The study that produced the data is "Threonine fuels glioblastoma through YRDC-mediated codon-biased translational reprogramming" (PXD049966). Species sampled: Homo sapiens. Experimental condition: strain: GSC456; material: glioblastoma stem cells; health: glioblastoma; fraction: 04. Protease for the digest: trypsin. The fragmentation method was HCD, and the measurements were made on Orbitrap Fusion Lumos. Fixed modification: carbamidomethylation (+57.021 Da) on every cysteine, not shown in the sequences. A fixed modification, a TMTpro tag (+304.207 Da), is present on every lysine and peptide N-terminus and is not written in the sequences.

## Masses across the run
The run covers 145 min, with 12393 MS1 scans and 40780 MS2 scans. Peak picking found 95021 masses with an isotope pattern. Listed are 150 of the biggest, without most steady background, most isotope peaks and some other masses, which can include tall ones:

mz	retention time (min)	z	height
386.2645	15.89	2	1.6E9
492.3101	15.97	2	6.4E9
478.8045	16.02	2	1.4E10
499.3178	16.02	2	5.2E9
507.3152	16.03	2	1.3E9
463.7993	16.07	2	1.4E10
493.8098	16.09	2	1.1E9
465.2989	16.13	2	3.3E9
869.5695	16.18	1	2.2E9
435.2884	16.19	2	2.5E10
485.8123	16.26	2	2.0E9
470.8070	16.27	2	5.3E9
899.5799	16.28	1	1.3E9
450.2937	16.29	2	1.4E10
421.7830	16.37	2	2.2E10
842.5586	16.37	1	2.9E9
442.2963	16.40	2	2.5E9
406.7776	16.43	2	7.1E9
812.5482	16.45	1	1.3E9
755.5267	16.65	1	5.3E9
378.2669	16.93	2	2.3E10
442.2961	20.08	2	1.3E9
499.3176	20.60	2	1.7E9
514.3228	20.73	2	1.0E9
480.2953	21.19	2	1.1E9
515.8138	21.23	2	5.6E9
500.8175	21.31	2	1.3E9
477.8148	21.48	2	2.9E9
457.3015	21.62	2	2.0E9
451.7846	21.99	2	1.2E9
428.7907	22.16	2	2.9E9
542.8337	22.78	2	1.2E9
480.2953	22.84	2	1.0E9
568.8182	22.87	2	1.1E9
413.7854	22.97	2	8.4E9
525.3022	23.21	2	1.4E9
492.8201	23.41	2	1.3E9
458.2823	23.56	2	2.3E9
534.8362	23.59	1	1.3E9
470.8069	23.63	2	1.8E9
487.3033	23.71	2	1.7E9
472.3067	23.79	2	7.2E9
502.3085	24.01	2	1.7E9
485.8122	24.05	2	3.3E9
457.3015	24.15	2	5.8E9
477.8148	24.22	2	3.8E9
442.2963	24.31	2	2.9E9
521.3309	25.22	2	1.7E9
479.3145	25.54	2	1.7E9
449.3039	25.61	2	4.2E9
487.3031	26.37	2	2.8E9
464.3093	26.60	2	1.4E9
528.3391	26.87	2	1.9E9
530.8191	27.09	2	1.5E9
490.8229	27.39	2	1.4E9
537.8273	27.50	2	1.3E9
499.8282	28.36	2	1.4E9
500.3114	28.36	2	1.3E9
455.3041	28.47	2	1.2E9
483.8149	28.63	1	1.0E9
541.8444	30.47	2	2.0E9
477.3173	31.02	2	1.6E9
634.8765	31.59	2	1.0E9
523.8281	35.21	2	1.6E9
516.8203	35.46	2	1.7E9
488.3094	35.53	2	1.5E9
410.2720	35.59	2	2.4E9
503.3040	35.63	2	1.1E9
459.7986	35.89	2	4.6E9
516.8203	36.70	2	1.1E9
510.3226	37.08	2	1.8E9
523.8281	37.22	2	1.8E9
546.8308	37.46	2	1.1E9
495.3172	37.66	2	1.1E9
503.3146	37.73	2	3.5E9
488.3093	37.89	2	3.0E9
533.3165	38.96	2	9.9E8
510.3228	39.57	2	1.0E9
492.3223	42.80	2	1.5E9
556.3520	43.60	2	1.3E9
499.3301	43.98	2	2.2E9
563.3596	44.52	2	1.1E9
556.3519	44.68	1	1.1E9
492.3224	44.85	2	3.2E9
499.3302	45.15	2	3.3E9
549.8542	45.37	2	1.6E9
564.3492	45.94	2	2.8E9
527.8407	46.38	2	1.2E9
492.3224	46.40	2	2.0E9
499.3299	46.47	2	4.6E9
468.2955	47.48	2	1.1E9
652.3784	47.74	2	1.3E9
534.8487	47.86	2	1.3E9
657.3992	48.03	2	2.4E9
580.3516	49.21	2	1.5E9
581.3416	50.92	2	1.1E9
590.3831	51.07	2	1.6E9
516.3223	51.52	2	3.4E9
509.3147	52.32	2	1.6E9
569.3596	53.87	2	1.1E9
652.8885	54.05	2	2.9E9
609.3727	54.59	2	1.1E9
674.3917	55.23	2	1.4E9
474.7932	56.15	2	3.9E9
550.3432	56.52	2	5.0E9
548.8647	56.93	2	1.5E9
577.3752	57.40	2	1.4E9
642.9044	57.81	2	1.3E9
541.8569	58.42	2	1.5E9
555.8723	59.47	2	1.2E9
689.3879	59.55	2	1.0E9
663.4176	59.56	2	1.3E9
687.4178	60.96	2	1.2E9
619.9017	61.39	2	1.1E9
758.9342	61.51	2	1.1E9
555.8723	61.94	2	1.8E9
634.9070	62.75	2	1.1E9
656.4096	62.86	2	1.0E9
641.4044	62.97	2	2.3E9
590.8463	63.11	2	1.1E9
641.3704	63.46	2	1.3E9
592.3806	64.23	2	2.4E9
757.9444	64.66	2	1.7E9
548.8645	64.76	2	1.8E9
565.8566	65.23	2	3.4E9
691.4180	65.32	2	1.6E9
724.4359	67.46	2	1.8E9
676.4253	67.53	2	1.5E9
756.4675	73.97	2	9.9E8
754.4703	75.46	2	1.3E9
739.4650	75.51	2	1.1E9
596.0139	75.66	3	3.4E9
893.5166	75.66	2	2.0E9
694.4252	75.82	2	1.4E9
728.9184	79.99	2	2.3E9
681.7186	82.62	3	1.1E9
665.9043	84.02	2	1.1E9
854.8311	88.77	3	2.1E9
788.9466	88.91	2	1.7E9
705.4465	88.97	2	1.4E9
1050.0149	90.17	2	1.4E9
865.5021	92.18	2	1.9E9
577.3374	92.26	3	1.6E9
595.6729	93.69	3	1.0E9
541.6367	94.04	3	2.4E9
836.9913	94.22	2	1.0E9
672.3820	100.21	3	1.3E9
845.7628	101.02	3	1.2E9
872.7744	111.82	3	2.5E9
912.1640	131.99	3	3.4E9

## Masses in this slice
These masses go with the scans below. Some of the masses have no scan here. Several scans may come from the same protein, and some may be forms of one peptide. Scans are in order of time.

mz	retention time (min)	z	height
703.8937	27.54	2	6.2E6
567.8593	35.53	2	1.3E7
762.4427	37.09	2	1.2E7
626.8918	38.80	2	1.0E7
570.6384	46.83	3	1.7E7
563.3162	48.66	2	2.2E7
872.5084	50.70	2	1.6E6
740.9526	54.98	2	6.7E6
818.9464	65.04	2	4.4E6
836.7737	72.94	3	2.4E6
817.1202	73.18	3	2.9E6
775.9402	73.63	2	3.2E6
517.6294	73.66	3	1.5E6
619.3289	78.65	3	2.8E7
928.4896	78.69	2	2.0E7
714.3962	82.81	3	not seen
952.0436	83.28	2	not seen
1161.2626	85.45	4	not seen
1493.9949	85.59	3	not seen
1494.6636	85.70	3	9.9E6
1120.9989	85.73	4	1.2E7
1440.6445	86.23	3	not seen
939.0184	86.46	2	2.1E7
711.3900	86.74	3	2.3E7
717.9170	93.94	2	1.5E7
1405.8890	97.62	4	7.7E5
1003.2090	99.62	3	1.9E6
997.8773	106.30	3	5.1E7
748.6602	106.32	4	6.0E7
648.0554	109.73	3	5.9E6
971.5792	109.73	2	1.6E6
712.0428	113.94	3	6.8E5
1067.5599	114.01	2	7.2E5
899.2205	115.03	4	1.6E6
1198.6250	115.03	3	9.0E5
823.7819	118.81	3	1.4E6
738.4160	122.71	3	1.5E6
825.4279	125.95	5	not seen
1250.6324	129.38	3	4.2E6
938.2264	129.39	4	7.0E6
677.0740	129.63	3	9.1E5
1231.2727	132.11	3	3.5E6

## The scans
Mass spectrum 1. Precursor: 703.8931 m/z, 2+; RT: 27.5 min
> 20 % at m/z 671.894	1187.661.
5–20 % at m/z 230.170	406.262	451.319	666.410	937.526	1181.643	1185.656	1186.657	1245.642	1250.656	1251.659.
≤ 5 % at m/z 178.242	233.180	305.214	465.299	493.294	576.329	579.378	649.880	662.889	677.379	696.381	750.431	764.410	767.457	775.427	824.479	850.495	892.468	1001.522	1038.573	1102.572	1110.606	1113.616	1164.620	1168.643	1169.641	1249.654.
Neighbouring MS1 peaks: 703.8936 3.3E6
Interpreted peaks: 451.319: y1 +K; 579.378: y2 +Q; 666.410: y3 +S; 767.457: y4 +T; 1001.522: y6 +SM[+15.9949]; 406.262: b1 +T; 493.294: b2 +S; 750.431: y4-NH3; 850.495: y5-CH4SO; 937.526: y6-CH4SO; 576.329: b3-CH4SO; 677.379: b4-CH4SO; 764.410: b5-CH4SO; 892.468: b6-CH4SO; 465.299: a2; 671.894: p-CH4SO++; 305.214: intact tag
What it could be: {"TSM[+15.9949]TSQK": 0.90}
From: Transforming acidic coiled-coil-containing protein 1 (TACC1, O75410)

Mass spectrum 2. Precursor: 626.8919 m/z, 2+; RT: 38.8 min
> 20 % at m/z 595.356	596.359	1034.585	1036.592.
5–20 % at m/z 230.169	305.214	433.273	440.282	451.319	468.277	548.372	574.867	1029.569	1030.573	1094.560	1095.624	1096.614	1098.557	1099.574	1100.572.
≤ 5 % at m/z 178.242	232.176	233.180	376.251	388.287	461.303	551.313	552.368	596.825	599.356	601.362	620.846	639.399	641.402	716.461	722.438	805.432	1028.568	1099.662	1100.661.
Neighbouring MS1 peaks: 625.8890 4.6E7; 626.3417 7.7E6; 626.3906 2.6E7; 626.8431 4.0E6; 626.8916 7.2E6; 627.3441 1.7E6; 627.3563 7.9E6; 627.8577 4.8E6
Interpreted peaks: no assignments
What it could be: no reliable match

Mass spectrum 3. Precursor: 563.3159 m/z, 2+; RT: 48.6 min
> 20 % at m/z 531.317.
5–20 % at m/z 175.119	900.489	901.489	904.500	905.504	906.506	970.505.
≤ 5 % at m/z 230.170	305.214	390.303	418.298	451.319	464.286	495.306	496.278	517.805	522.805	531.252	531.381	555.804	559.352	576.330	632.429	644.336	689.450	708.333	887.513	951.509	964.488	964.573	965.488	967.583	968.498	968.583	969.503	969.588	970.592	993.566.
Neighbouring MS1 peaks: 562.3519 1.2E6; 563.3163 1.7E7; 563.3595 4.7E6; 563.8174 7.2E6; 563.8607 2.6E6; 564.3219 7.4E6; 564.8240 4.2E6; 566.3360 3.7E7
Interpreted peaks: 175.119: y1 +R; 708.333: y6; 418.298: b1 +L; 531.381: b2 +I; 632.429: b3 +T; 689.450: b4 +G; 951.509: b6 +M[+15.9949]D; 531.252: y5-CH4SO; 644.336: y6-CH4SO; 887.513: b6-CH4SO; 390.303: a1; 531.317: p-CH4SO++; 305.214: intact tag
What it could be: {"LITGM[+15.9949]DR": 0.90}
From: Peptidyl-prolyl cis-trans isomerase FKBP10 (FKBP10, Q96AY3)

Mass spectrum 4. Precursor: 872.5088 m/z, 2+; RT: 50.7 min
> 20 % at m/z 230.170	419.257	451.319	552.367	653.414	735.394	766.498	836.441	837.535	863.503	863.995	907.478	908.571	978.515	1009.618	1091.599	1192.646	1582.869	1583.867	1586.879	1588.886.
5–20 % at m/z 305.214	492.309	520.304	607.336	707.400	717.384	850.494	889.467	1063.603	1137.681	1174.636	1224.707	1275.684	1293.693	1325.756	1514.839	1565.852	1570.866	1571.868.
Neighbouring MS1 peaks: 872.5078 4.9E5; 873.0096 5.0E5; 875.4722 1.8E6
Interpreted peaks: 451.319: y1 +K; 552.367: y2 +T; 653.414: y3 +T; 766.498: y4 +I; 837.535: y5 +A; 908.571: y6 +A; 1009.618: y7 +T; 1137.681: y8 +Q; 1224.707: y9 +S; 1325.756: y10 +T; 419.257: b1 +N; 520.304: b2 +T; 607.336: b3 +S; 735.394: b4 +Q; 836.441: b5 +T; 907.478: b6 +A; 978.515: b7 +A; 1091.599: b8 +I; 1192.646: b9 +T; 1293.693: b10 +T; 717.384: b4-H2O; 889.467: b6-H2O; 1174.636: b9-H2O; 1275.684: b10-H2O; 492.309: a2; 707.400: a4; 1063.603: a8; 863.503: p-H2O++; 863.995: p-NH3++; 305.214: intact tag
What it could be: {"NTSQTAAITTK": 0.99}
From: Serine/threonine-protein phosphatase 4 regulatory subunit 3A (PPP4R3A, Q6IN85)

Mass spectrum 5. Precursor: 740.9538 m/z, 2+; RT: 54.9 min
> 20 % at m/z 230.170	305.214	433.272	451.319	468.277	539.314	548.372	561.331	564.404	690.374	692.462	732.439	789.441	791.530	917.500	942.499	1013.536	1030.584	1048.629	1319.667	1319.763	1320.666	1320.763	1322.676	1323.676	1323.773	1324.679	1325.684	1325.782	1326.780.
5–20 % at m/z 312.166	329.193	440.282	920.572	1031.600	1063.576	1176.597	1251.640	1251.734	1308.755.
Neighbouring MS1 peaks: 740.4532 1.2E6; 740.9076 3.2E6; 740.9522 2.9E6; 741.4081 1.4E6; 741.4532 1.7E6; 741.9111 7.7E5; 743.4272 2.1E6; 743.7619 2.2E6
Interpreted peaks: 451.319: y1 +K; 564.404: y2 +L; 692.462: y3 +Q; 791.530: y4 +V; 920.572: y5 +E; 1048.629: y6 +Q; 433.272: b1 +Q; 561.331: b2 +Q; 690.374: b3 +E; 789.441: b4 +V; 917.500: b5 +Q; 1030.584: b6 +L; 1031.600: y6-NH3; 732.439: p-NH3++; 305.214: intact tag
What it could be: {"QQEVQLK": 0.99}
From: Gamma-taxilin (TXLNG, Q9NUQ3)

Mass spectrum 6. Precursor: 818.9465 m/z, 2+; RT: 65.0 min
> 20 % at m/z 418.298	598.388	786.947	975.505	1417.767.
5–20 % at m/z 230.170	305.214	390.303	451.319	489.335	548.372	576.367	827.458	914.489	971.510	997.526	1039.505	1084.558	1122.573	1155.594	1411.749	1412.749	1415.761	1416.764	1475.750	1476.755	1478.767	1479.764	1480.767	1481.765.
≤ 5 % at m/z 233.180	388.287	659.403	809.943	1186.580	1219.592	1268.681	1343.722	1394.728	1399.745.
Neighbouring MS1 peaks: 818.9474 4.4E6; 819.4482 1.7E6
Interpreted peaks: 451.319: y1 +K; 598.388: y2 +F; 827.458: y4 +ND; 914.489: y5 +S; 1219.592: y8 +ASM[+15.9949]; 418.298: b1 +L; 489.335: b2 +A; 576.367: b3 +S; 1039.505: b7; 1186.580: b8 +F; 997.526: y6-CH4SO; 1084.558: y7-CH4SO; 1155.594: y8-CH4SO; 659.403: b4-CH4SO; 975.505: b7-CH4SO; 1122.573: b8-CH4SO; 390.303: a1; 548.372: a3; 786.947: p-CH4SO++; 809.943: p-H2O++; 305.214: intact tag
What it could be: {"LASM[+15.9949]SNDFK": 0.99}
From: Syntaxin-5 (STX5, Q13190)

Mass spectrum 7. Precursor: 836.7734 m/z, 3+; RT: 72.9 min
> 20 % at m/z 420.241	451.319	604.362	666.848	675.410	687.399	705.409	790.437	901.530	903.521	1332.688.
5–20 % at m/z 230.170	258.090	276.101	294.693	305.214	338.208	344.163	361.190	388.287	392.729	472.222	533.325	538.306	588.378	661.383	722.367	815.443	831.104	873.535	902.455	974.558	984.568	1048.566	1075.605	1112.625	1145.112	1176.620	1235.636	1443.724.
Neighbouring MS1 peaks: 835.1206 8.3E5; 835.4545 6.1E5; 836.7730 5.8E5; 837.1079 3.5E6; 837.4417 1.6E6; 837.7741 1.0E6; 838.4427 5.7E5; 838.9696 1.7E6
Interpreted peaks: 451.319: y1 +K; 588.378: y2 +H; 294.693: y2++; 675.410: y3 +S; 338.208: y3++; 790.437: y4 +D; 903.521: y5 +L; 974.558: y6 +A; 1075.605: y7 +T; 538.306: y7++; 1235.636: y8 +C; 1332.688: y9 +P; 666.848: y9++; 902.455: y13++; 420.241: b1 +D; 533.325: b2 +L; 604.362: b3 +A; 705.409: b4 +T; 901.530: b6 +PV; 1048.566: b7 +M[+15.9949]; 1176.620: b8 +Q; 1443.724: y10-NH3; 722.367: y10-NH3++; 687.399: b4-H2O; 984.568: b7-CH4SO; 1112.625: b8-CH4SO; 873.535: a6; 815.443: p-CH4SO+++; 831.104: p-NH3+++; 258.090: internal-PC; 276.101: internal-M[+15.9949]Q; 344.163: internal-PVM[+15.9949]; 472.222: internal-PVM[+15.9949]Q; 305.214: intact tag
What it could be: {"DLATPVM[+15.9949]QPCTALDSHK": 0.99}
From: Gamma-taxilin (TXLNG, Q9NUQ3)

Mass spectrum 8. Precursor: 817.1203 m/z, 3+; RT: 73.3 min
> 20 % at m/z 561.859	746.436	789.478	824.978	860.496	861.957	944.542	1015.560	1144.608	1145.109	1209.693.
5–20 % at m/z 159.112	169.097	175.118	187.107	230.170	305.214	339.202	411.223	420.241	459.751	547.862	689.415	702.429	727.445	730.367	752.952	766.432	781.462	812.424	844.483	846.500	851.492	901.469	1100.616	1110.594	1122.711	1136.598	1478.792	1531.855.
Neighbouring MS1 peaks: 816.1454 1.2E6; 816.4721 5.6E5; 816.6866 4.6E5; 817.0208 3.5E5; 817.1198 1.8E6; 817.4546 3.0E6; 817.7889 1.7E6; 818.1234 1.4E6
Interpreted peaks: 730.367: y7; 1122.711: b5; 561.859: b5++; 702.429: b8++ +PPS; 752.952: b9++ +T; 781.462: b10++ +G; 824.978: b11++ +S; 860.496: b12++ +A; 944.542: b14++ +PA; 851.492: b12-H2O++; 1100.616: b17-NH3++; 411.223: internal-PAIE; 305.214: intact tag
What it could be: {"SAVQKPPSTGSAPAIESVD": 0.90}
From: Gamma-taxilin (TXLNG, Q9NUQ3)

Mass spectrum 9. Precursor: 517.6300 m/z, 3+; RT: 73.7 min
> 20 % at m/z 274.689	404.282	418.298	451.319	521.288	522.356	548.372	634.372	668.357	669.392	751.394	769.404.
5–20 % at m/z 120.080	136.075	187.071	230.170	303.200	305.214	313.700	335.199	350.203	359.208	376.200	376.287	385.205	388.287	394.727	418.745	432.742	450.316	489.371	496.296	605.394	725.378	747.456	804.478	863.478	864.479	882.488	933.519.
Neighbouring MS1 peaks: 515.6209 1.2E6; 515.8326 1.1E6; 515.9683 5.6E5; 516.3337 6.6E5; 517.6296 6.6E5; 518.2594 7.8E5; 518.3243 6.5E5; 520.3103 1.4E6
Interpreted peaks: 451.319: y1 +K; 522.356: y2 +A; 669.392: y3 +M[+15.9949]; 335.199: y3++; 521.288: b2 +SE; 668.357: b3 +F; 769.404: b4 +T; 882.488: b5 +L; 605.394: y3-CH4SO; 303.200: y3-CH4SO++; 751.394: b4-H2O; 864.479: b5-H2O; 496.296: p-CH4SO+++; 120.080: Imm-F; 305.214: intact tag
What it could be: {"SEFTLM[+15.9949]AK": 0.99}
From: Syntaxin-5 (STX5, Q13190)

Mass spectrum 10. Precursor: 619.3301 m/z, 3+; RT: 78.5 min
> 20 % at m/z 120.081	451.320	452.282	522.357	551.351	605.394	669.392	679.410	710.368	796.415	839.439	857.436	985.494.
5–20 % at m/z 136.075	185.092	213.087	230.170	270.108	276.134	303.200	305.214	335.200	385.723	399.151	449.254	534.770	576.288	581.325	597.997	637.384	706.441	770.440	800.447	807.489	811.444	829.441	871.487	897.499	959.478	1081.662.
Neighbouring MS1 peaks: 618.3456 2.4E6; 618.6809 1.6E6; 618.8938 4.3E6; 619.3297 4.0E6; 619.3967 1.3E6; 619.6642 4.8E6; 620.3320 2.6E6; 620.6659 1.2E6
Interpreted peaks: 451.320: y1 +K; 522.357: y2 +A; 669.392: y3 +M[+15.9949]; 335.200: y3++; 770.440: y4 +T; 385.723: y4++; 871.487: y5 +T; 452.282: b1 +F; 581.325: b2 +E; 710.368: b3 +E; 857.436: b4 +F; 985.494: b5 +Q; 605.394: y3-CH4SO; 303.200: y3-CH4SO++; 706.441: y4-CH4SO; 807.489: y5-CH4SO; 829.441: a4; 597.997: p-CH4SO+++; 276.134: internal-FQ; 120.081: Imm-F; 305.214: intact tag
What it could be: {"FEEFQTTM[+15.9949]AK": 0.99}
From: Gamma-taxilin (TXLNG, Q9NUQ3)

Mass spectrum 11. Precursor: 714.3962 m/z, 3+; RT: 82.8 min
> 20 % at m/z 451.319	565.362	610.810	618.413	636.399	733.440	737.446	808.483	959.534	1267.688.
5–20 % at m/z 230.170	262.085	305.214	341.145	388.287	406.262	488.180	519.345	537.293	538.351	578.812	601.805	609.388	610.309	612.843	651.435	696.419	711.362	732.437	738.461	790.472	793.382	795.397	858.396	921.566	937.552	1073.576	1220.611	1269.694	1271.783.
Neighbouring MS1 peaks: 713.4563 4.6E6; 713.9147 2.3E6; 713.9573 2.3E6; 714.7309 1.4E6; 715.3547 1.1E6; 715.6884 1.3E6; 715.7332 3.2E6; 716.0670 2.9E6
Interpreted peaks: 451.319: y1 +K; 565.362: y2 +N; 636.399: y3 +A; 737.446: y4 +T; 808.483: y5 +A; 921.566: y6 +L; 406.262: b1 +T; 519.345: b2 +L; 618.413: b3 +V; 733.440: b4 +D; 959.534: b6 +PE; 1073.576: b7 +N; 1220.611: b8 +M[+15.9949]; 790.472: y5-H2O; 1269.694: b9-CH4SO; 262.085: internal-NM[+15.9949]; 341.145: internal-PEN; 488.180: internal-PENM[+15.9949]; 305.214: intact tag
What it could be: {"TLVDPENM[+15.9949]LATANK": 0.99}
From: Serine/threonine-protein phosphatase 4 regulatory subunit 3A (PPP4R3A, Q6IN85)

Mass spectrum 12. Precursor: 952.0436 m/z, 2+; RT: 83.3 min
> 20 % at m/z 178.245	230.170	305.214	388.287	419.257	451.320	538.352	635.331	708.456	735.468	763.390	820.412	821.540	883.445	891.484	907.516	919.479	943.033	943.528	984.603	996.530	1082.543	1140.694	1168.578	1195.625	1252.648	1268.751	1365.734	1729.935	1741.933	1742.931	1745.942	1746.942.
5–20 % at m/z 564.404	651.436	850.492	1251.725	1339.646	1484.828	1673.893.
Interpreted peaks: 451.320: y1 +K; 538.352: y2 +S; 651.436: y3 +L; 708.456: y4 +G; 821.540: y5 +L; 984.603: y6 +Y; 1140.694: y8 +GV; 1268.751: y9 +Q; 1484.828: y11 +TD; 419.257: b1 +N; 635.331: b3 +TD; 763.390: b4 +Q; 820.412: b5 +G; 919.479: b6 +V; 1082.543: b7 +Y; 1195.625: b8 +L; 1252.648: b9 +G; 1365.734: b10 +L; 1251.725: y9-NH3; 891.484: a6; 943.033: p-H2O++; 943.528: p-NH3++; 305.214: intact tag
What it could be: {"NTDQGVYLGLSK": 0.99}
From: Syntaxin-5 (STX5, Q13190)

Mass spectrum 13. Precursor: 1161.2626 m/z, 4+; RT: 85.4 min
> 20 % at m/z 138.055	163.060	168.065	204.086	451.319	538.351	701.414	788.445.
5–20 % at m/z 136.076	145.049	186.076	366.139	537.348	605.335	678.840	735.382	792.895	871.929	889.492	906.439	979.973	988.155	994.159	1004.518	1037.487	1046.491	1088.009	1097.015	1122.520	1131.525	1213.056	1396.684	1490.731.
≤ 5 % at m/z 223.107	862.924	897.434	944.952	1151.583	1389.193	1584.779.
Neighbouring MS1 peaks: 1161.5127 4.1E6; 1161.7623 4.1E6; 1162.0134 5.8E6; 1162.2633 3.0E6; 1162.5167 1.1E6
Interpreted peaks: 451.319: y1 +K; 538.351: y2 +S; 701.414: y3 +Y; 788.445: y4 +S; 889.492: y5 +T; 1004.518: y6 +D; 1151.583: y7 +F; 1396.684: y10 +GTS; 605.335: b2 +YH; 944.952: b14++; 138.055: HexNAc fragment oxonium; 168.065: HexNAc-2H2O oxonium; 186.076: HexNAc-H2O oxonium; 204.086: HexNAc oxonium; 366.139: HexHexNAc oxonium; 994.159: Y1+++; 1389.193: Y0++; 1490.731: Y1++; 136.076: Imm-Y
What it could be: {"YHYN[+1864.6342]GTLLDGTSFDTSYSK": 0.90}
From: Peptidyl-prolyl cis-trans isomerase FKBP10 (FKBP10, Q96AY3)

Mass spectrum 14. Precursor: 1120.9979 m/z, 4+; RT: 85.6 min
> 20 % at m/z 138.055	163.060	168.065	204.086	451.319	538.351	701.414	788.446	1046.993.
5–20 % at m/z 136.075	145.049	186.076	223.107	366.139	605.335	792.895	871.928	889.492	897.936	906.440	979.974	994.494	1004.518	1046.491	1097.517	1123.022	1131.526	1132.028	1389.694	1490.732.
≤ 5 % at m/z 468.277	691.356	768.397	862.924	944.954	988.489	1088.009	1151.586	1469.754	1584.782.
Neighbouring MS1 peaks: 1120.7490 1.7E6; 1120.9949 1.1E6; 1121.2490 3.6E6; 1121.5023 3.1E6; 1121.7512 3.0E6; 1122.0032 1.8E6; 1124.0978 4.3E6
Interpreted peaks: no assignments
What it could be: not identified

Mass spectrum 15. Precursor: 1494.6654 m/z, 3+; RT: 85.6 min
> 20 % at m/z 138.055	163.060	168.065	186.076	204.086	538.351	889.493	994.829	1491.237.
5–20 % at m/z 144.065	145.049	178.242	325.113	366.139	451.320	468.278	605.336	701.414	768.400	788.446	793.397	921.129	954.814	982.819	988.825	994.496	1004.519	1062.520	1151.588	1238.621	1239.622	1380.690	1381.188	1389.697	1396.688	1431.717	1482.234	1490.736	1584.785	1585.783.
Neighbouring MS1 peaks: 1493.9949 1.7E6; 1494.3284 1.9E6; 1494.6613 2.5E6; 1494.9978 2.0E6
Interpreted peaks: no assignments
What it could be: no reliable match

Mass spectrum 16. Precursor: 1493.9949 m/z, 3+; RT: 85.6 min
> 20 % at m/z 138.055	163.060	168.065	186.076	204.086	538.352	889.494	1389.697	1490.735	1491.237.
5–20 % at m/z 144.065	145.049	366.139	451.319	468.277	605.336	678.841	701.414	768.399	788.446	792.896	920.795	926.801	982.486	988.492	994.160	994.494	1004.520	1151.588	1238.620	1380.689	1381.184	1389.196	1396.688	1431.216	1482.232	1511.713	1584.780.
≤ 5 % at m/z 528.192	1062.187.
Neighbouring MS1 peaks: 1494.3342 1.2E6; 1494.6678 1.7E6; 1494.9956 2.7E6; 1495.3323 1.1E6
Interpreted peaks: 451.319: y1 +K; 538.352: y2 +S; 701.414: y3 +Y; 788.446: y4 +S; 889.494: y5 +T; 1004.520: y6 +D; 1151.588: y7 +F; 1238.620: y8 +S; 1396.688: y10 +GT; 1511.713: y11 +D; 468.277: b1 +Y; 605.336: b2 +H; 768.399: b3 +Y; 138.055: HexNAc fragment oxonium; 144.065: HexNAc fragment oxonium; 168.065: HexNAc-2H2O oxonium; 186.076: HexNAc-H2O oxonium; 204.086: HexNAc oxonium; 366.139: HexHexNAc oxonium; 528.192: Hex2HexNAc oxonium; 994.160: Y1+++; 1389.196: Y0++; 1490.735: Y1++; 994.494: Y1+++ 13C; 1389.697: Y0++ 13C; 1491.237: Y1++ 13C
What it could be: {"YHYN[+1702.5813]GTLLDGTSFDTSYSK": 0.90}
From: Peptidyl-prolyl cis-trans isomerase FKBP10 (FKBP10, Q96AY3)

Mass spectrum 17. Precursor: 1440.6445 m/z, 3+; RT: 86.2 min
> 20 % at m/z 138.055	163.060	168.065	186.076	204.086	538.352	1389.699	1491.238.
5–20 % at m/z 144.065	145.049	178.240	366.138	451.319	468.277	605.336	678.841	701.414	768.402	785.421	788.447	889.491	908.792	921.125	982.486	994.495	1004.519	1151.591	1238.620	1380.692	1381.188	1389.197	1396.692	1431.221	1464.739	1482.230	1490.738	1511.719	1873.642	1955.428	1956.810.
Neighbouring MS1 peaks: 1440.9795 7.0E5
Interpreted peaks: 451.319: y1 +K; 538.352: y2 +S; 701.414: y3 +Y; 788.447: y4 +S; 889.491: y5 +T; 1004.519: y6 +D; 1151.591: y7 +F; 1238.620: y8 +S; 1396.692: y10 +GT; 1511.719: y11 +D; 468.277: b1 +Y; 605.336: b2 +H; 768.402: b3 +Y; 138.055: HexNAc fragment oxonium; 144.065: HexNAc fragment oxonium; 168.065: HexNAc-2H2O oxonium; 186.076: HexNAc-H2O oxonium; 204.086: HexNAc oxonium; 366.138: HexHexNAc oxonium; 1389.197: Y0++; 1490.738: Y1++; 1389.699: Y0++ 13C; 1491.238: Y1++ 13C
What it could be: {"YHYN[+1540.5285]GTLLDGTSFDTSYSK at M+2": 0.90}
From: Peptidyl-prolyl cis-trans isomerase FKBP10 (FKBP10, Q96AY3)

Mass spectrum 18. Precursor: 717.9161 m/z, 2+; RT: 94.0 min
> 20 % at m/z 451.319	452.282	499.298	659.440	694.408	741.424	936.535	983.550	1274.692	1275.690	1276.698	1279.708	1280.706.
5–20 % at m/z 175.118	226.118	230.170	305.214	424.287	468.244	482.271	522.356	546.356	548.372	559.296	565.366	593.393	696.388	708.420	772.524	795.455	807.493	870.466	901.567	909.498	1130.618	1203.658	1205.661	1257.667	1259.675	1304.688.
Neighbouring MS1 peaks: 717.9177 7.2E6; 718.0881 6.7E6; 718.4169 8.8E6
Interpreted peaks: 175.118: y1 +R; 499.298: y4 +PQV; 741.424: y6 +LE; 870.466: y7 +E; 983.550: y8 +L; 452.282: b1 +F; 565.366: b2 +L; 694.408: b3 +E; 807.493: b4 +L; 936.535: b5 +E; 482.271: y4-NH3; 424.287: a1; 468.244: internal-LEPQ; 305.214: intact tag
What it could be: {"FLELEPQVR": 0.99}
From: COP9 signalosome complex subunit 1 (GPS1, Q13098)

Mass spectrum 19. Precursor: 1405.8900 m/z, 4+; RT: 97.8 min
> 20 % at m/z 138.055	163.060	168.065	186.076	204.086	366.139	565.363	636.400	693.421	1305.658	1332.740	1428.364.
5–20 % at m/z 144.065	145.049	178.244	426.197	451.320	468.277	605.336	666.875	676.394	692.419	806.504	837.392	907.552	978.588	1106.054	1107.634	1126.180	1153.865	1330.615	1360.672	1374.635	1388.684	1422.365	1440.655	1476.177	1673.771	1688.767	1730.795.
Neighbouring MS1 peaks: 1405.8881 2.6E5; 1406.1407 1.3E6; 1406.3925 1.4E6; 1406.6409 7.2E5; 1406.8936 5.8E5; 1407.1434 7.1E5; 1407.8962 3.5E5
Interpreted peaks: 451.320: y1 +K; 565.363: y2 +N; 636.400: y3 +A; 693.421: y4 +G; 806.504: y5 +L; 907.552: y6 +T; 978.588: y7 +A; 1107.634: y8 +E; 1332.740: y10 +PQ; 666.875: y10++; 1106.054: y18++; 1305.658: y22++; 468.277: b1 +Y; 605.336: b2 +H; 1374.635: b21++; 676.394: y4-NH3; 1330.615: b20-NH3++; 138.055: HexNAc fragment oxonium; 144.065: HexNAc fragment oxonium; 168.065: HexNAc-2H2O oxonium; 186.076: HexNAc-H2O oxonium; 204.086: HexNAc oxonium; 366.139: HexHexNAc oxonium; 1360.672: Y0+++; 1428.364: Y1+++; 426.197: internal-APQE
What it could be: {"YHYN[+1540.5285]CSLLDGTQLFTSHDYGAPQEATLGANK": 0.90}
From: Peptidyl-prolyl cis-trans isomerase FKBP10 (FKBP10, Q96AY3)

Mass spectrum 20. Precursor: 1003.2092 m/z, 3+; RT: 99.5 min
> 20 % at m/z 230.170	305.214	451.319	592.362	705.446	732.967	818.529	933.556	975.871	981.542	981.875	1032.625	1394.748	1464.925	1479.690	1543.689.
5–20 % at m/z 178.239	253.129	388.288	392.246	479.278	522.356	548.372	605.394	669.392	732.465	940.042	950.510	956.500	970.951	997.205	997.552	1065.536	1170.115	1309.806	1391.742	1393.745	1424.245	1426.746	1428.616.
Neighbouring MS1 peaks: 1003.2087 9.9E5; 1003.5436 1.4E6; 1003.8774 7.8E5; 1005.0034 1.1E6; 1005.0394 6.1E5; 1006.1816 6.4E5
Interpreted peaks: 451.319: y1 +K; 522.356: y2 +A; 669.392: y3 +M[+15.9949]; 1543.689: y10; 392.246: b1 +S; 479.278: b2 +S; 592.362: b3 +I; 705.446: b4 +L; 818.529: b5 +L; 933.556: b6 +D; 1032.625: b7 +V; 1464.925: b8 +K; 732.967: b8++; 940.042: b11++ +PW[+15.9949]D; 997.552: b12++ +D; 1170.115: b15++ +ETD; 605.394: y3-CH4SO; 950.510: y6-CH4SO; 1065.536: y7-CH4SO; 1428.616: y9-H2O; 1479.690: y10-CH4SO; 981.875: p-CH4SO+++; 997.205: p-H2O+++; 305.214: intact tag
What it could be: {"SSILLDVKPW[+15.9949]DDETDM[+15.9949]AK": 0.70}
From: Elongation factor 1-beta (EEF1B2, P24534), if the peptide is right

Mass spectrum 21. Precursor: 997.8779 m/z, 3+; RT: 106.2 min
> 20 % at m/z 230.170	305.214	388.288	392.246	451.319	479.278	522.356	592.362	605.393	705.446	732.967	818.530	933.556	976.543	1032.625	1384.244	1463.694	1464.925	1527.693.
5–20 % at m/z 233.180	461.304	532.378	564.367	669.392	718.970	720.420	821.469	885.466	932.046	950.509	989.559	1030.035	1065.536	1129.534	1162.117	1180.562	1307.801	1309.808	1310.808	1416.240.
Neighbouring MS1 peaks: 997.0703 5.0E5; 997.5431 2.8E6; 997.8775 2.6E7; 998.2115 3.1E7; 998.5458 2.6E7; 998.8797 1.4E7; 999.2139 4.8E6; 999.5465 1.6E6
Interpreted peaks: 451.319: y1 +K; 522.356: y2 +A; 669.392: y3 +M[+15.9949]; 885.466: y5 +TD; 1129.534: y7 +DE; 1527.693: y10 +PWD; 1030.035: y12++ +VK; 392.246: b1 +S; 479.278: b2 +S; 592.362: b3 +I; 705.446: b4 +L; 818.530: b5 +L; 933.556: b6 +D; 1032.625: b7 +V; 1464.925: b8 +K; 732.967: b8++; 932.046: b11++ +PWD; 989.559: b12++ +D; 1162.117: b15++ +ETD; 605.393: y3-CH4SO; 720.420: y4-CH4SO; 821.469: y5-CH4SO; 950.509: y6-CH4SO; 1065.536: y7-CH4SO; 1180.562: y8-CH4SO; 1463.694: y10-CH4SO; 564.367: a3; 976.543: p-CH4SO+++; 532.378: internal-VK; 305.214: intact tag
What it could be: {"SSILLDVKPWDDETDM[+15.9949]AK": 0.99}
From: Elongation factor 1-beta (EEF1B2, P24534)

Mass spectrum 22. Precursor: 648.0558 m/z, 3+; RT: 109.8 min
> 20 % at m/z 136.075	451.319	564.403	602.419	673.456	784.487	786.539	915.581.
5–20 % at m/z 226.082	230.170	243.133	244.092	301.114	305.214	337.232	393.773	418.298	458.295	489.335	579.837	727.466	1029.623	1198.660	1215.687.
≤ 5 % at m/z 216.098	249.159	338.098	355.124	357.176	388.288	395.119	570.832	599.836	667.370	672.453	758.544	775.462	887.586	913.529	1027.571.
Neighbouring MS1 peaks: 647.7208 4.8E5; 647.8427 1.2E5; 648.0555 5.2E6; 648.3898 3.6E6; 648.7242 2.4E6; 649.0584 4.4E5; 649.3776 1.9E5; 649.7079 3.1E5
Interpreted peaks: 451.319: y1 +K; 564.403: y2 +I; 727.466: y3 +Y; 784.487: y4 +G; 913.529: y5 +E; 1027.571: y6 +N; 418.298: b1 +L; 489.335: b2 +A; 602.419: b3 +L; 673.456: b4 +A; 786.539: b5 +L; 915.581: b6 +E; 1029.623: b7 +N; 1215.687: b9 +EG; 1198.660: b9-NH3; 758.544: a5; 887.586: a6; 216.098: internal-EN-CO; 226.082: internal-EN-H2O; 243.133: internal-LE; 244.092: internal-EN; 301.114: internal-NEG; 357.176: internal-LEN; 136.075: Imm-Y; 305.214: intact tag
What it could be: {"LALALENEGYIK": 0.99}
From: Serine/threonine-protein phosphatase 4 regulatory subunit 3A (PPP4R3A, Q6IN85) (or a close relative)

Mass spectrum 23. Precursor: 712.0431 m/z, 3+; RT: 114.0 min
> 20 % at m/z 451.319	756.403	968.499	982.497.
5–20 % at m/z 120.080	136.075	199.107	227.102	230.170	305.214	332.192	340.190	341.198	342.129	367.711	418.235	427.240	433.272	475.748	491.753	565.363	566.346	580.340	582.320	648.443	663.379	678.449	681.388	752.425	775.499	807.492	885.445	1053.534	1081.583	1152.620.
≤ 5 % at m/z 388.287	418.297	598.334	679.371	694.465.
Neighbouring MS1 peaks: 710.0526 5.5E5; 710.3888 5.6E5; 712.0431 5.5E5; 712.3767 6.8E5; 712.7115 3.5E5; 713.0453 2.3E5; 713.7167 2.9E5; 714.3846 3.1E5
Interpreted peaks: 598.334: y4; 756.403: y6 +SA; 885.445: y7 +E; 982.497: y8 +P; 491.753: y8++; 1053.534: y9 +A; 433.272: b1 +Q; 580.340: b2 +F; 681.388: b3 +T; 752.425: b4 +A; 968.499: b6 +TD; 1081.583: b7 +L; 1152.620: b8 +A; 663.379: b3-H2O; 199.107: internal-PE-CO; 227.102: internal-PE; 120.080: Imm-F; 136.075: Imm-Y; 305.214: intact tag
What it could be: {"QFTATDLAPESAYIFR": 0.99}
From: Protein sidekick-1 (SDK1, Q7Z5N4)

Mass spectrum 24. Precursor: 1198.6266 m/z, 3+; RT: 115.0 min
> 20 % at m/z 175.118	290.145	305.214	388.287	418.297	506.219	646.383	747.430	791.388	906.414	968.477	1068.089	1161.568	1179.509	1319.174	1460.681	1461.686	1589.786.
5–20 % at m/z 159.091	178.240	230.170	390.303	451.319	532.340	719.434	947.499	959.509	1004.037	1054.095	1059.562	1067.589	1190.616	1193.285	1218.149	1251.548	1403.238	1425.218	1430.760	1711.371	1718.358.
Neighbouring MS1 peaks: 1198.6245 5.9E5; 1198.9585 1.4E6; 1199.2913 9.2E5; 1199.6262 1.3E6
Interpreted peaks: 175.118: y1 +R; 290.145: y2 +D; 506.219: y4 +SE; 791.388: y7 +SVV; 906.414: y8 +D; 1179.509: y11 +GTD; 1460.681: y14 +PLA; 418.297: b1 +L; 532.340: b2 +N; 646.383: b3 +N; 747.430: b4 +T; 959.509: b6 +PD; 1161.568: b8 +SD; 1067.589: b13++; 390.303: a1; 719.434: a4; 159.091: Imm-W; 305.214: intact tag; 1461.686: y14 13C
What it could be: {"LNNTPDSDWLQLKPLAGTDDSVVSEDR": 0.99}
From: Zinc transporter ZIP10 (SLC39A10, Q9ULF5)

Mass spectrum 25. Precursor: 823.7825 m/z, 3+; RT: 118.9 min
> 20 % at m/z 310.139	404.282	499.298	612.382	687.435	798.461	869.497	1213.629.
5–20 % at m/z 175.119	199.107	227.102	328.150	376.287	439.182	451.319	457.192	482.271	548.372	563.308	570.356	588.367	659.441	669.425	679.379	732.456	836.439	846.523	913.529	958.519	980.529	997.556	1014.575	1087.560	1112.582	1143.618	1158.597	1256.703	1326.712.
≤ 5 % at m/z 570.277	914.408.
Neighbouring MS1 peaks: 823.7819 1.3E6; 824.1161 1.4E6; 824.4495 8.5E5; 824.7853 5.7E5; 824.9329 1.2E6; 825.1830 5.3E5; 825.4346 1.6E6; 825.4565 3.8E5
Interpreted peaks: 175.119: y1 +R; 499.298: y5; 612.382: y6 +L; 798.461: y7 +W; 869.497: y8 +A; 997.556: y9 +Q; 1112.582: y10 +D; 1213.629: y11 +T; 1326.712: y12 +L; 404.282: b1 +V; 588.367: b3 +PS; 687.435: b4 +V; 913.529: b6 +PE; 1014.575: b7 +T; 1143.618: b8 +E; 1256.703: b9 +L; 482.271: y5-NH3; 980.529: y9-NH3; 570.356: b3-H2O; 669.425: b4-H2O; 376.287: a1; 659.441: a4; 199.107: internal-PE-CO; 227.102: internal-PE; 310.139: internal-PET-H2O; 328.150: internal-PET; 457.192: internal-PETE; 570.277: internal-PETEL
What it could be: {"VPSVPETELTDQAWLPAGVR": 0.99}
From: Nucleolar protein 6 (NOL6, Q9H6R4)

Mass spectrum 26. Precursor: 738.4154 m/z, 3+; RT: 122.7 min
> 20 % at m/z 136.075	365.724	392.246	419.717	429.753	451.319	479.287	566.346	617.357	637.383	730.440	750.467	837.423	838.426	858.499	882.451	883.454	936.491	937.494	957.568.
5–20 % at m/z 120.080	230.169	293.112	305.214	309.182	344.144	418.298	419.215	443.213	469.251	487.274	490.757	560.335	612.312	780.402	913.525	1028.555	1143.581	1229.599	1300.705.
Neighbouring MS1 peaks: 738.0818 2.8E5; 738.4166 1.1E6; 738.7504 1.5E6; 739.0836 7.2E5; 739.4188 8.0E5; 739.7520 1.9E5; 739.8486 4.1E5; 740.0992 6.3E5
Interpreted peaks: 451.319: y1 +K; 566.346: y2 +D; 637.383: y3 +A; 750.467: y4 +L; 913.525: y5 +Y; 1028.555: y6 +D; 1143.581: y7 +N[+0.9840]; 392.246: b1 +S; 560.335: b3 +PA; 617.357: b4 +G; 730.440: b5 +L; 858.499: b6 +Q; 957.568: b7 +V; 1300.705: b10 +LN[+0.9840]D; 344.144: internal-LN[+0.9840]D; 443.213: internal-VLN[+0.9840]D; 136.075: Imm-Y; 305.214: intact tag
What it could be: {"SPAGLQVLN[+0.9840]DYLADK": 0.99}
From: Elongation factor 1-beta (EEF1B2, P24534)

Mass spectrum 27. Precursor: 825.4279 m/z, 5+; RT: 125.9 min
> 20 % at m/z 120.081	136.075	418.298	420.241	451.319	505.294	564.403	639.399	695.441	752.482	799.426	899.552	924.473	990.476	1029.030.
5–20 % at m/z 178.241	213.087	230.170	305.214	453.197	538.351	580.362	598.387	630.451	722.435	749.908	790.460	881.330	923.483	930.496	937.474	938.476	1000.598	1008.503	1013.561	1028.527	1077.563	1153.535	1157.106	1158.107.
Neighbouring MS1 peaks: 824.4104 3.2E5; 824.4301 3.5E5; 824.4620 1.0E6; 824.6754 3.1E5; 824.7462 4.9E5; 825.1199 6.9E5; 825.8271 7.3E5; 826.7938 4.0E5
Interpreted peaks: 451.319: y1 +K; 564.403: y2 +I; 899.552: y5 +STF; 749.908: y10++; 420.241: b1 +D; 799.426: b5; 453.197: internal-PPEE; 120.081: Imm-F; 305.214: intact tag
What it could be: {"DPPANLFEDM[+15.9949]DLNKDGEVPPEEFSTFIK": 0.60}
From: Peptidyl-prolyl cis-trans isomerase FKBP10 (FKBP10, Q96AY3), if the peptide is right

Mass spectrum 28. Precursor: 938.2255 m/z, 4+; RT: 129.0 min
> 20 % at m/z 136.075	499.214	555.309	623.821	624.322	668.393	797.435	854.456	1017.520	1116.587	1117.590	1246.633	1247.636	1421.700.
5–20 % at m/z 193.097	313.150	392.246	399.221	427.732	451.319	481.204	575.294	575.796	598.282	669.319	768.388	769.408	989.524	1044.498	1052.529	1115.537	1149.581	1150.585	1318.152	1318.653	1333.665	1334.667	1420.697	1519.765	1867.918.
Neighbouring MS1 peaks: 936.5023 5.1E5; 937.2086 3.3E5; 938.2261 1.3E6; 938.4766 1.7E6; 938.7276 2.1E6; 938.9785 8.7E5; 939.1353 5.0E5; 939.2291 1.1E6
Interpreted peaks: 769.408: y6; 1052.529: y9 +PAD; 1149.581: y10 +P; 575.294: y10++; 1246.633: y11 +P; 623.821: y11++; 1333.665: y12 +S; 1420.697: y13 +S; 1519.765: y14 +V; 392.246: b1 +S; 555.309: b2 +Y; 668.393: b3 +I; 797.435: b4 +E; 854.456: b5 +G; 1017.520: b6 +Y; 1116.587: b7 +V; 989.524: a6; 313.150: internal-PSQ; 499.214: internal-PSQAD; 598.282: internal-PSQADV; 136.075: Imm-Y; 575.796: y10++ 13C; 624.322: y11++ 13C; 1117.590: b7 13C; 1150.585: y10 13C; 1247.636: y11 13C; 1334.667: y12 13C
What it could be: {"SYIEGYVPSQADVAVFEAVSSPPPADLCHALR": 0.90}
From: Elongation factor 1-beta (EEF1B2, P24534)

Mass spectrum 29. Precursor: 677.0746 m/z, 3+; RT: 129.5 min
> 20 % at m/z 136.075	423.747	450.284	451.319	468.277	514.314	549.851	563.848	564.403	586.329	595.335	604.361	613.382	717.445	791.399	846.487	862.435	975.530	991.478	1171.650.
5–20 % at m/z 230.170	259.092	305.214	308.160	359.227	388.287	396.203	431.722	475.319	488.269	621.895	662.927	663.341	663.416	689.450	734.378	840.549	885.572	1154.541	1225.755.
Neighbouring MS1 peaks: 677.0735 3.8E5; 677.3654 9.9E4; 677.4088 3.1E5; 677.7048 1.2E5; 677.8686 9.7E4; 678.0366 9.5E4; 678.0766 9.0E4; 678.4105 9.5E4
Interpreted peaks: 451.319: y1 +K; 564.403: y2 +I; 840.549: y4 +YI; 475.319: b2 +AV; 604.361: b3 +E; 717.445: b4 +I; 846.487: b5 +E; 975.530: b6 +E; 1171.650: b8-H2O; 689.450: a4; 259.092: internal-EE; 136.075: Imm-Y; 305.214: intact tag
What it could be: {"AVEIEELTYIIK": 0.99}
From: Syntaxin-5 (STX5, Q13190)

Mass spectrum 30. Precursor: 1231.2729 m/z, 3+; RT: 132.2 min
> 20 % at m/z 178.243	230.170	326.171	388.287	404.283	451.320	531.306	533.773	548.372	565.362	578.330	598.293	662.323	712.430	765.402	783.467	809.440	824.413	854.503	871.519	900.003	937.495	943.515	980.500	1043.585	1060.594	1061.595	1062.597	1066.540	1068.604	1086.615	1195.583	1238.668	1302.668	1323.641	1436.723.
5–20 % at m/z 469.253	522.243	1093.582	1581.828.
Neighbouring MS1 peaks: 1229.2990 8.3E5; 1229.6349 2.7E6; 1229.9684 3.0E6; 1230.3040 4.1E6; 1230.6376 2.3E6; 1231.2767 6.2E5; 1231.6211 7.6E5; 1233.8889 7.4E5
Interpreted peaks: 451.320: y1 +K; 565.362: y2 +N; 712.430: y3 +F; 783.467: y4 +A; 854.503: y5 +A; 1068.604: y7 +DV; 1302.668: y9 +SM[+15.9949]; 765.402: y11++ +VQ; 404.283: b1 +V; 824.413: b5; 937.495: b6 +L; 1066.540: b7 +E; 1195.583: b8 +E; 1323.641: b9 +Q; 1436.723: b10 +I; 1238.668: y9-CH4SO
What it could be: {"VGTDM[+15.9949]LEEQITAFEDYVQSM[+15.9949]DVAAFNK": 0.99}
From: Elongation factor 1-beta (EEF1B2, P24534)

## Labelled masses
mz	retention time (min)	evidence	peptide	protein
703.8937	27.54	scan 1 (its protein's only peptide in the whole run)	TSM[+15.9949]TSQK	TACC1 (rests on one peptide)
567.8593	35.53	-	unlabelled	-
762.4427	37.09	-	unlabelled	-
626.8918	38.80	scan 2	unlabelled	-
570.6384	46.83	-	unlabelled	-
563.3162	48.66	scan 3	LITGM[+15.9949]DR	FKBP10
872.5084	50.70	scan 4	NTSQTAAITTK	PPP4R3A
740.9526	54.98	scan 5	QQEVQLK	TXLNG
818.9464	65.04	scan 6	LASM[+15.9949]SNDFK	STX5
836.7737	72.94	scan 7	DLATPVM[+15.9949]QPCTALDSHK	TXLNG
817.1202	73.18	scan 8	SAVQKPPSTGSAPAIESVD	TXLNG
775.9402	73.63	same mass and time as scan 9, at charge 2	SEFTLM[+15.9949]AK	STX5
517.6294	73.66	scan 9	SEFTLM[+15.9949]AK	STX5
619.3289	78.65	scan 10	FEEFQTTM[+15.9949]AK	TXLNG
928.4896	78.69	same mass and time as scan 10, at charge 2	FEEFQTTM[+15.9949]AK	TXLNG
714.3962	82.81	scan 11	TLVDPENM[+15.9949]LATANK	PPP4R3A
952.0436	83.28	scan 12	NTDQGVYLGLSK	STX5
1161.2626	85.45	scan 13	YHYN[+1864.6342]GTLLDGTSFDTSYSK	FKBP10
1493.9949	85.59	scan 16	YHYN[+1702.5813]GTLLDGTSFDTSYSK	FKBP10
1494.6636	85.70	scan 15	unlabelled	-
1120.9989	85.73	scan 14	unlabelled	-
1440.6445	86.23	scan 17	YHYN[+1540.5285]GTLLDGTSFDTSYSK at M+2	FKBP10
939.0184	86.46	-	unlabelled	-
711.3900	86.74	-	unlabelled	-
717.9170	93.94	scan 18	FLELEPQVR	GPS1
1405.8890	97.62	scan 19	YHYN[+1540.5285]CSLLDGTQLFTSHDYGAPQEATLGANK	FKBP10
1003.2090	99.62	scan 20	SSILLDVKPW[+15.9949]DDETDM[+15.9949]AK (uncertain)	EEF1B2, if the peptide is right
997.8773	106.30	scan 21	SSILLDVKPWDDETDM[+15.9949]AK	EEF1B2
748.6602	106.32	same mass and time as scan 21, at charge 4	SSILLDVKPWDDETDM[+15.9949]AK	EEF1B2
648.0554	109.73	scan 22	LALALENEGYIK	PPP4R3A (or a close relative)
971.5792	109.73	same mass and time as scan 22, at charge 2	LALALENEGYIK	PPP4R3A (or a close relative)
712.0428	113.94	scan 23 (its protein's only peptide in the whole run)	QFTATDLAPESAYIFR	SDK1 (rests on one peptide)
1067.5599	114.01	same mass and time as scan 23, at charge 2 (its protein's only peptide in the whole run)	QFTATDLAPESAYIFR	SDK1 (rests on one peptide)
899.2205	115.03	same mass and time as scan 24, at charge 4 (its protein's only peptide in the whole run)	LNNTPDSDWLQLKPLAGTDDSVVSEDR	SLC39A10 (rests on one peptide)
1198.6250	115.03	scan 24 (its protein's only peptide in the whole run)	LNNTPDSDWLQLKPLAGTDDSVVSEDR	SLC39A10 (rests on one peptide)
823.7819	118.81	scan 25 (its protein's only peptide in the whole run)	VPSVPETELTDQAWLPAGVR	NOL6 (rests on one peptide)
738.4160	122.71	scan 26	SPAGLQVLN[+0.9840]DYLADK	EEF1B2
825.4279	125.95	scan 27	DPPANLFEDM[+15.9949]DLNKDGEVPPEEFSTFIK (uncertain)	FKBP10, if the peptide is right
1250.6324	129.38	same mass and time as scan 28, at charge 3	SYIEGYVPSQADVAVFEAVSSPPPADLCHALR	EEF1B2
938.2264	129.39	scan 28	SYIEGYVPSQADVAVFEAVSSPPPADLCHALR	EEF1B2
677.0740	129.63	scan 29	AVEIEELTYIIK	STX5
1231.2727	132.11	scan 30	VGTDM[+15.9949]LEEQITAFEDYVQSM[+15.9949]DVAAFNK	EEF1B2

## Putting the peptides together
- Scans 3, 13, 16, 17 and 19: 3 peptides of Peptidyl-prolyl cis-trans isomerase FKBP10 (FKBP10, Q96AY3). These scans cover residues 98-104, 179-197 and 404-434 of its 582 residues. Scan 27 may belong here too.
- Scans 4, 11 and 22: 3 peptides of Serine/threonine-protein phosphatase 4 regulatory subunit 3A (PPP4R3A, Q6IN85). These scans cover residues 160-171, 454-467 and 787-797 of its 833 residues. 1 of the peptides could also come from a close relative.
- Scans 5, 7, 8 and 10: 4 peptides of Gamma-taxilin (TXLNG, Q9NUQ3). These scans cover residues 345-351, 361-370, 471-487 and 510-528 of its 528 residues.
- Scans 6, 9, 12 and 29: 4 peptides of Syntaxin-5 (STX5, Q13190). These scans cover residues 11-22, 92-99, 129-140 and 183-191 of its 355 residues.
- Scans 21, 26, 28 and 30: 4 peptides of Elongation factor 1-beta (EEF1B2, P24534). These scans cover residues 8-54, 140-157 and 198-224 of its 225 residues. Scan 20 may belong here too.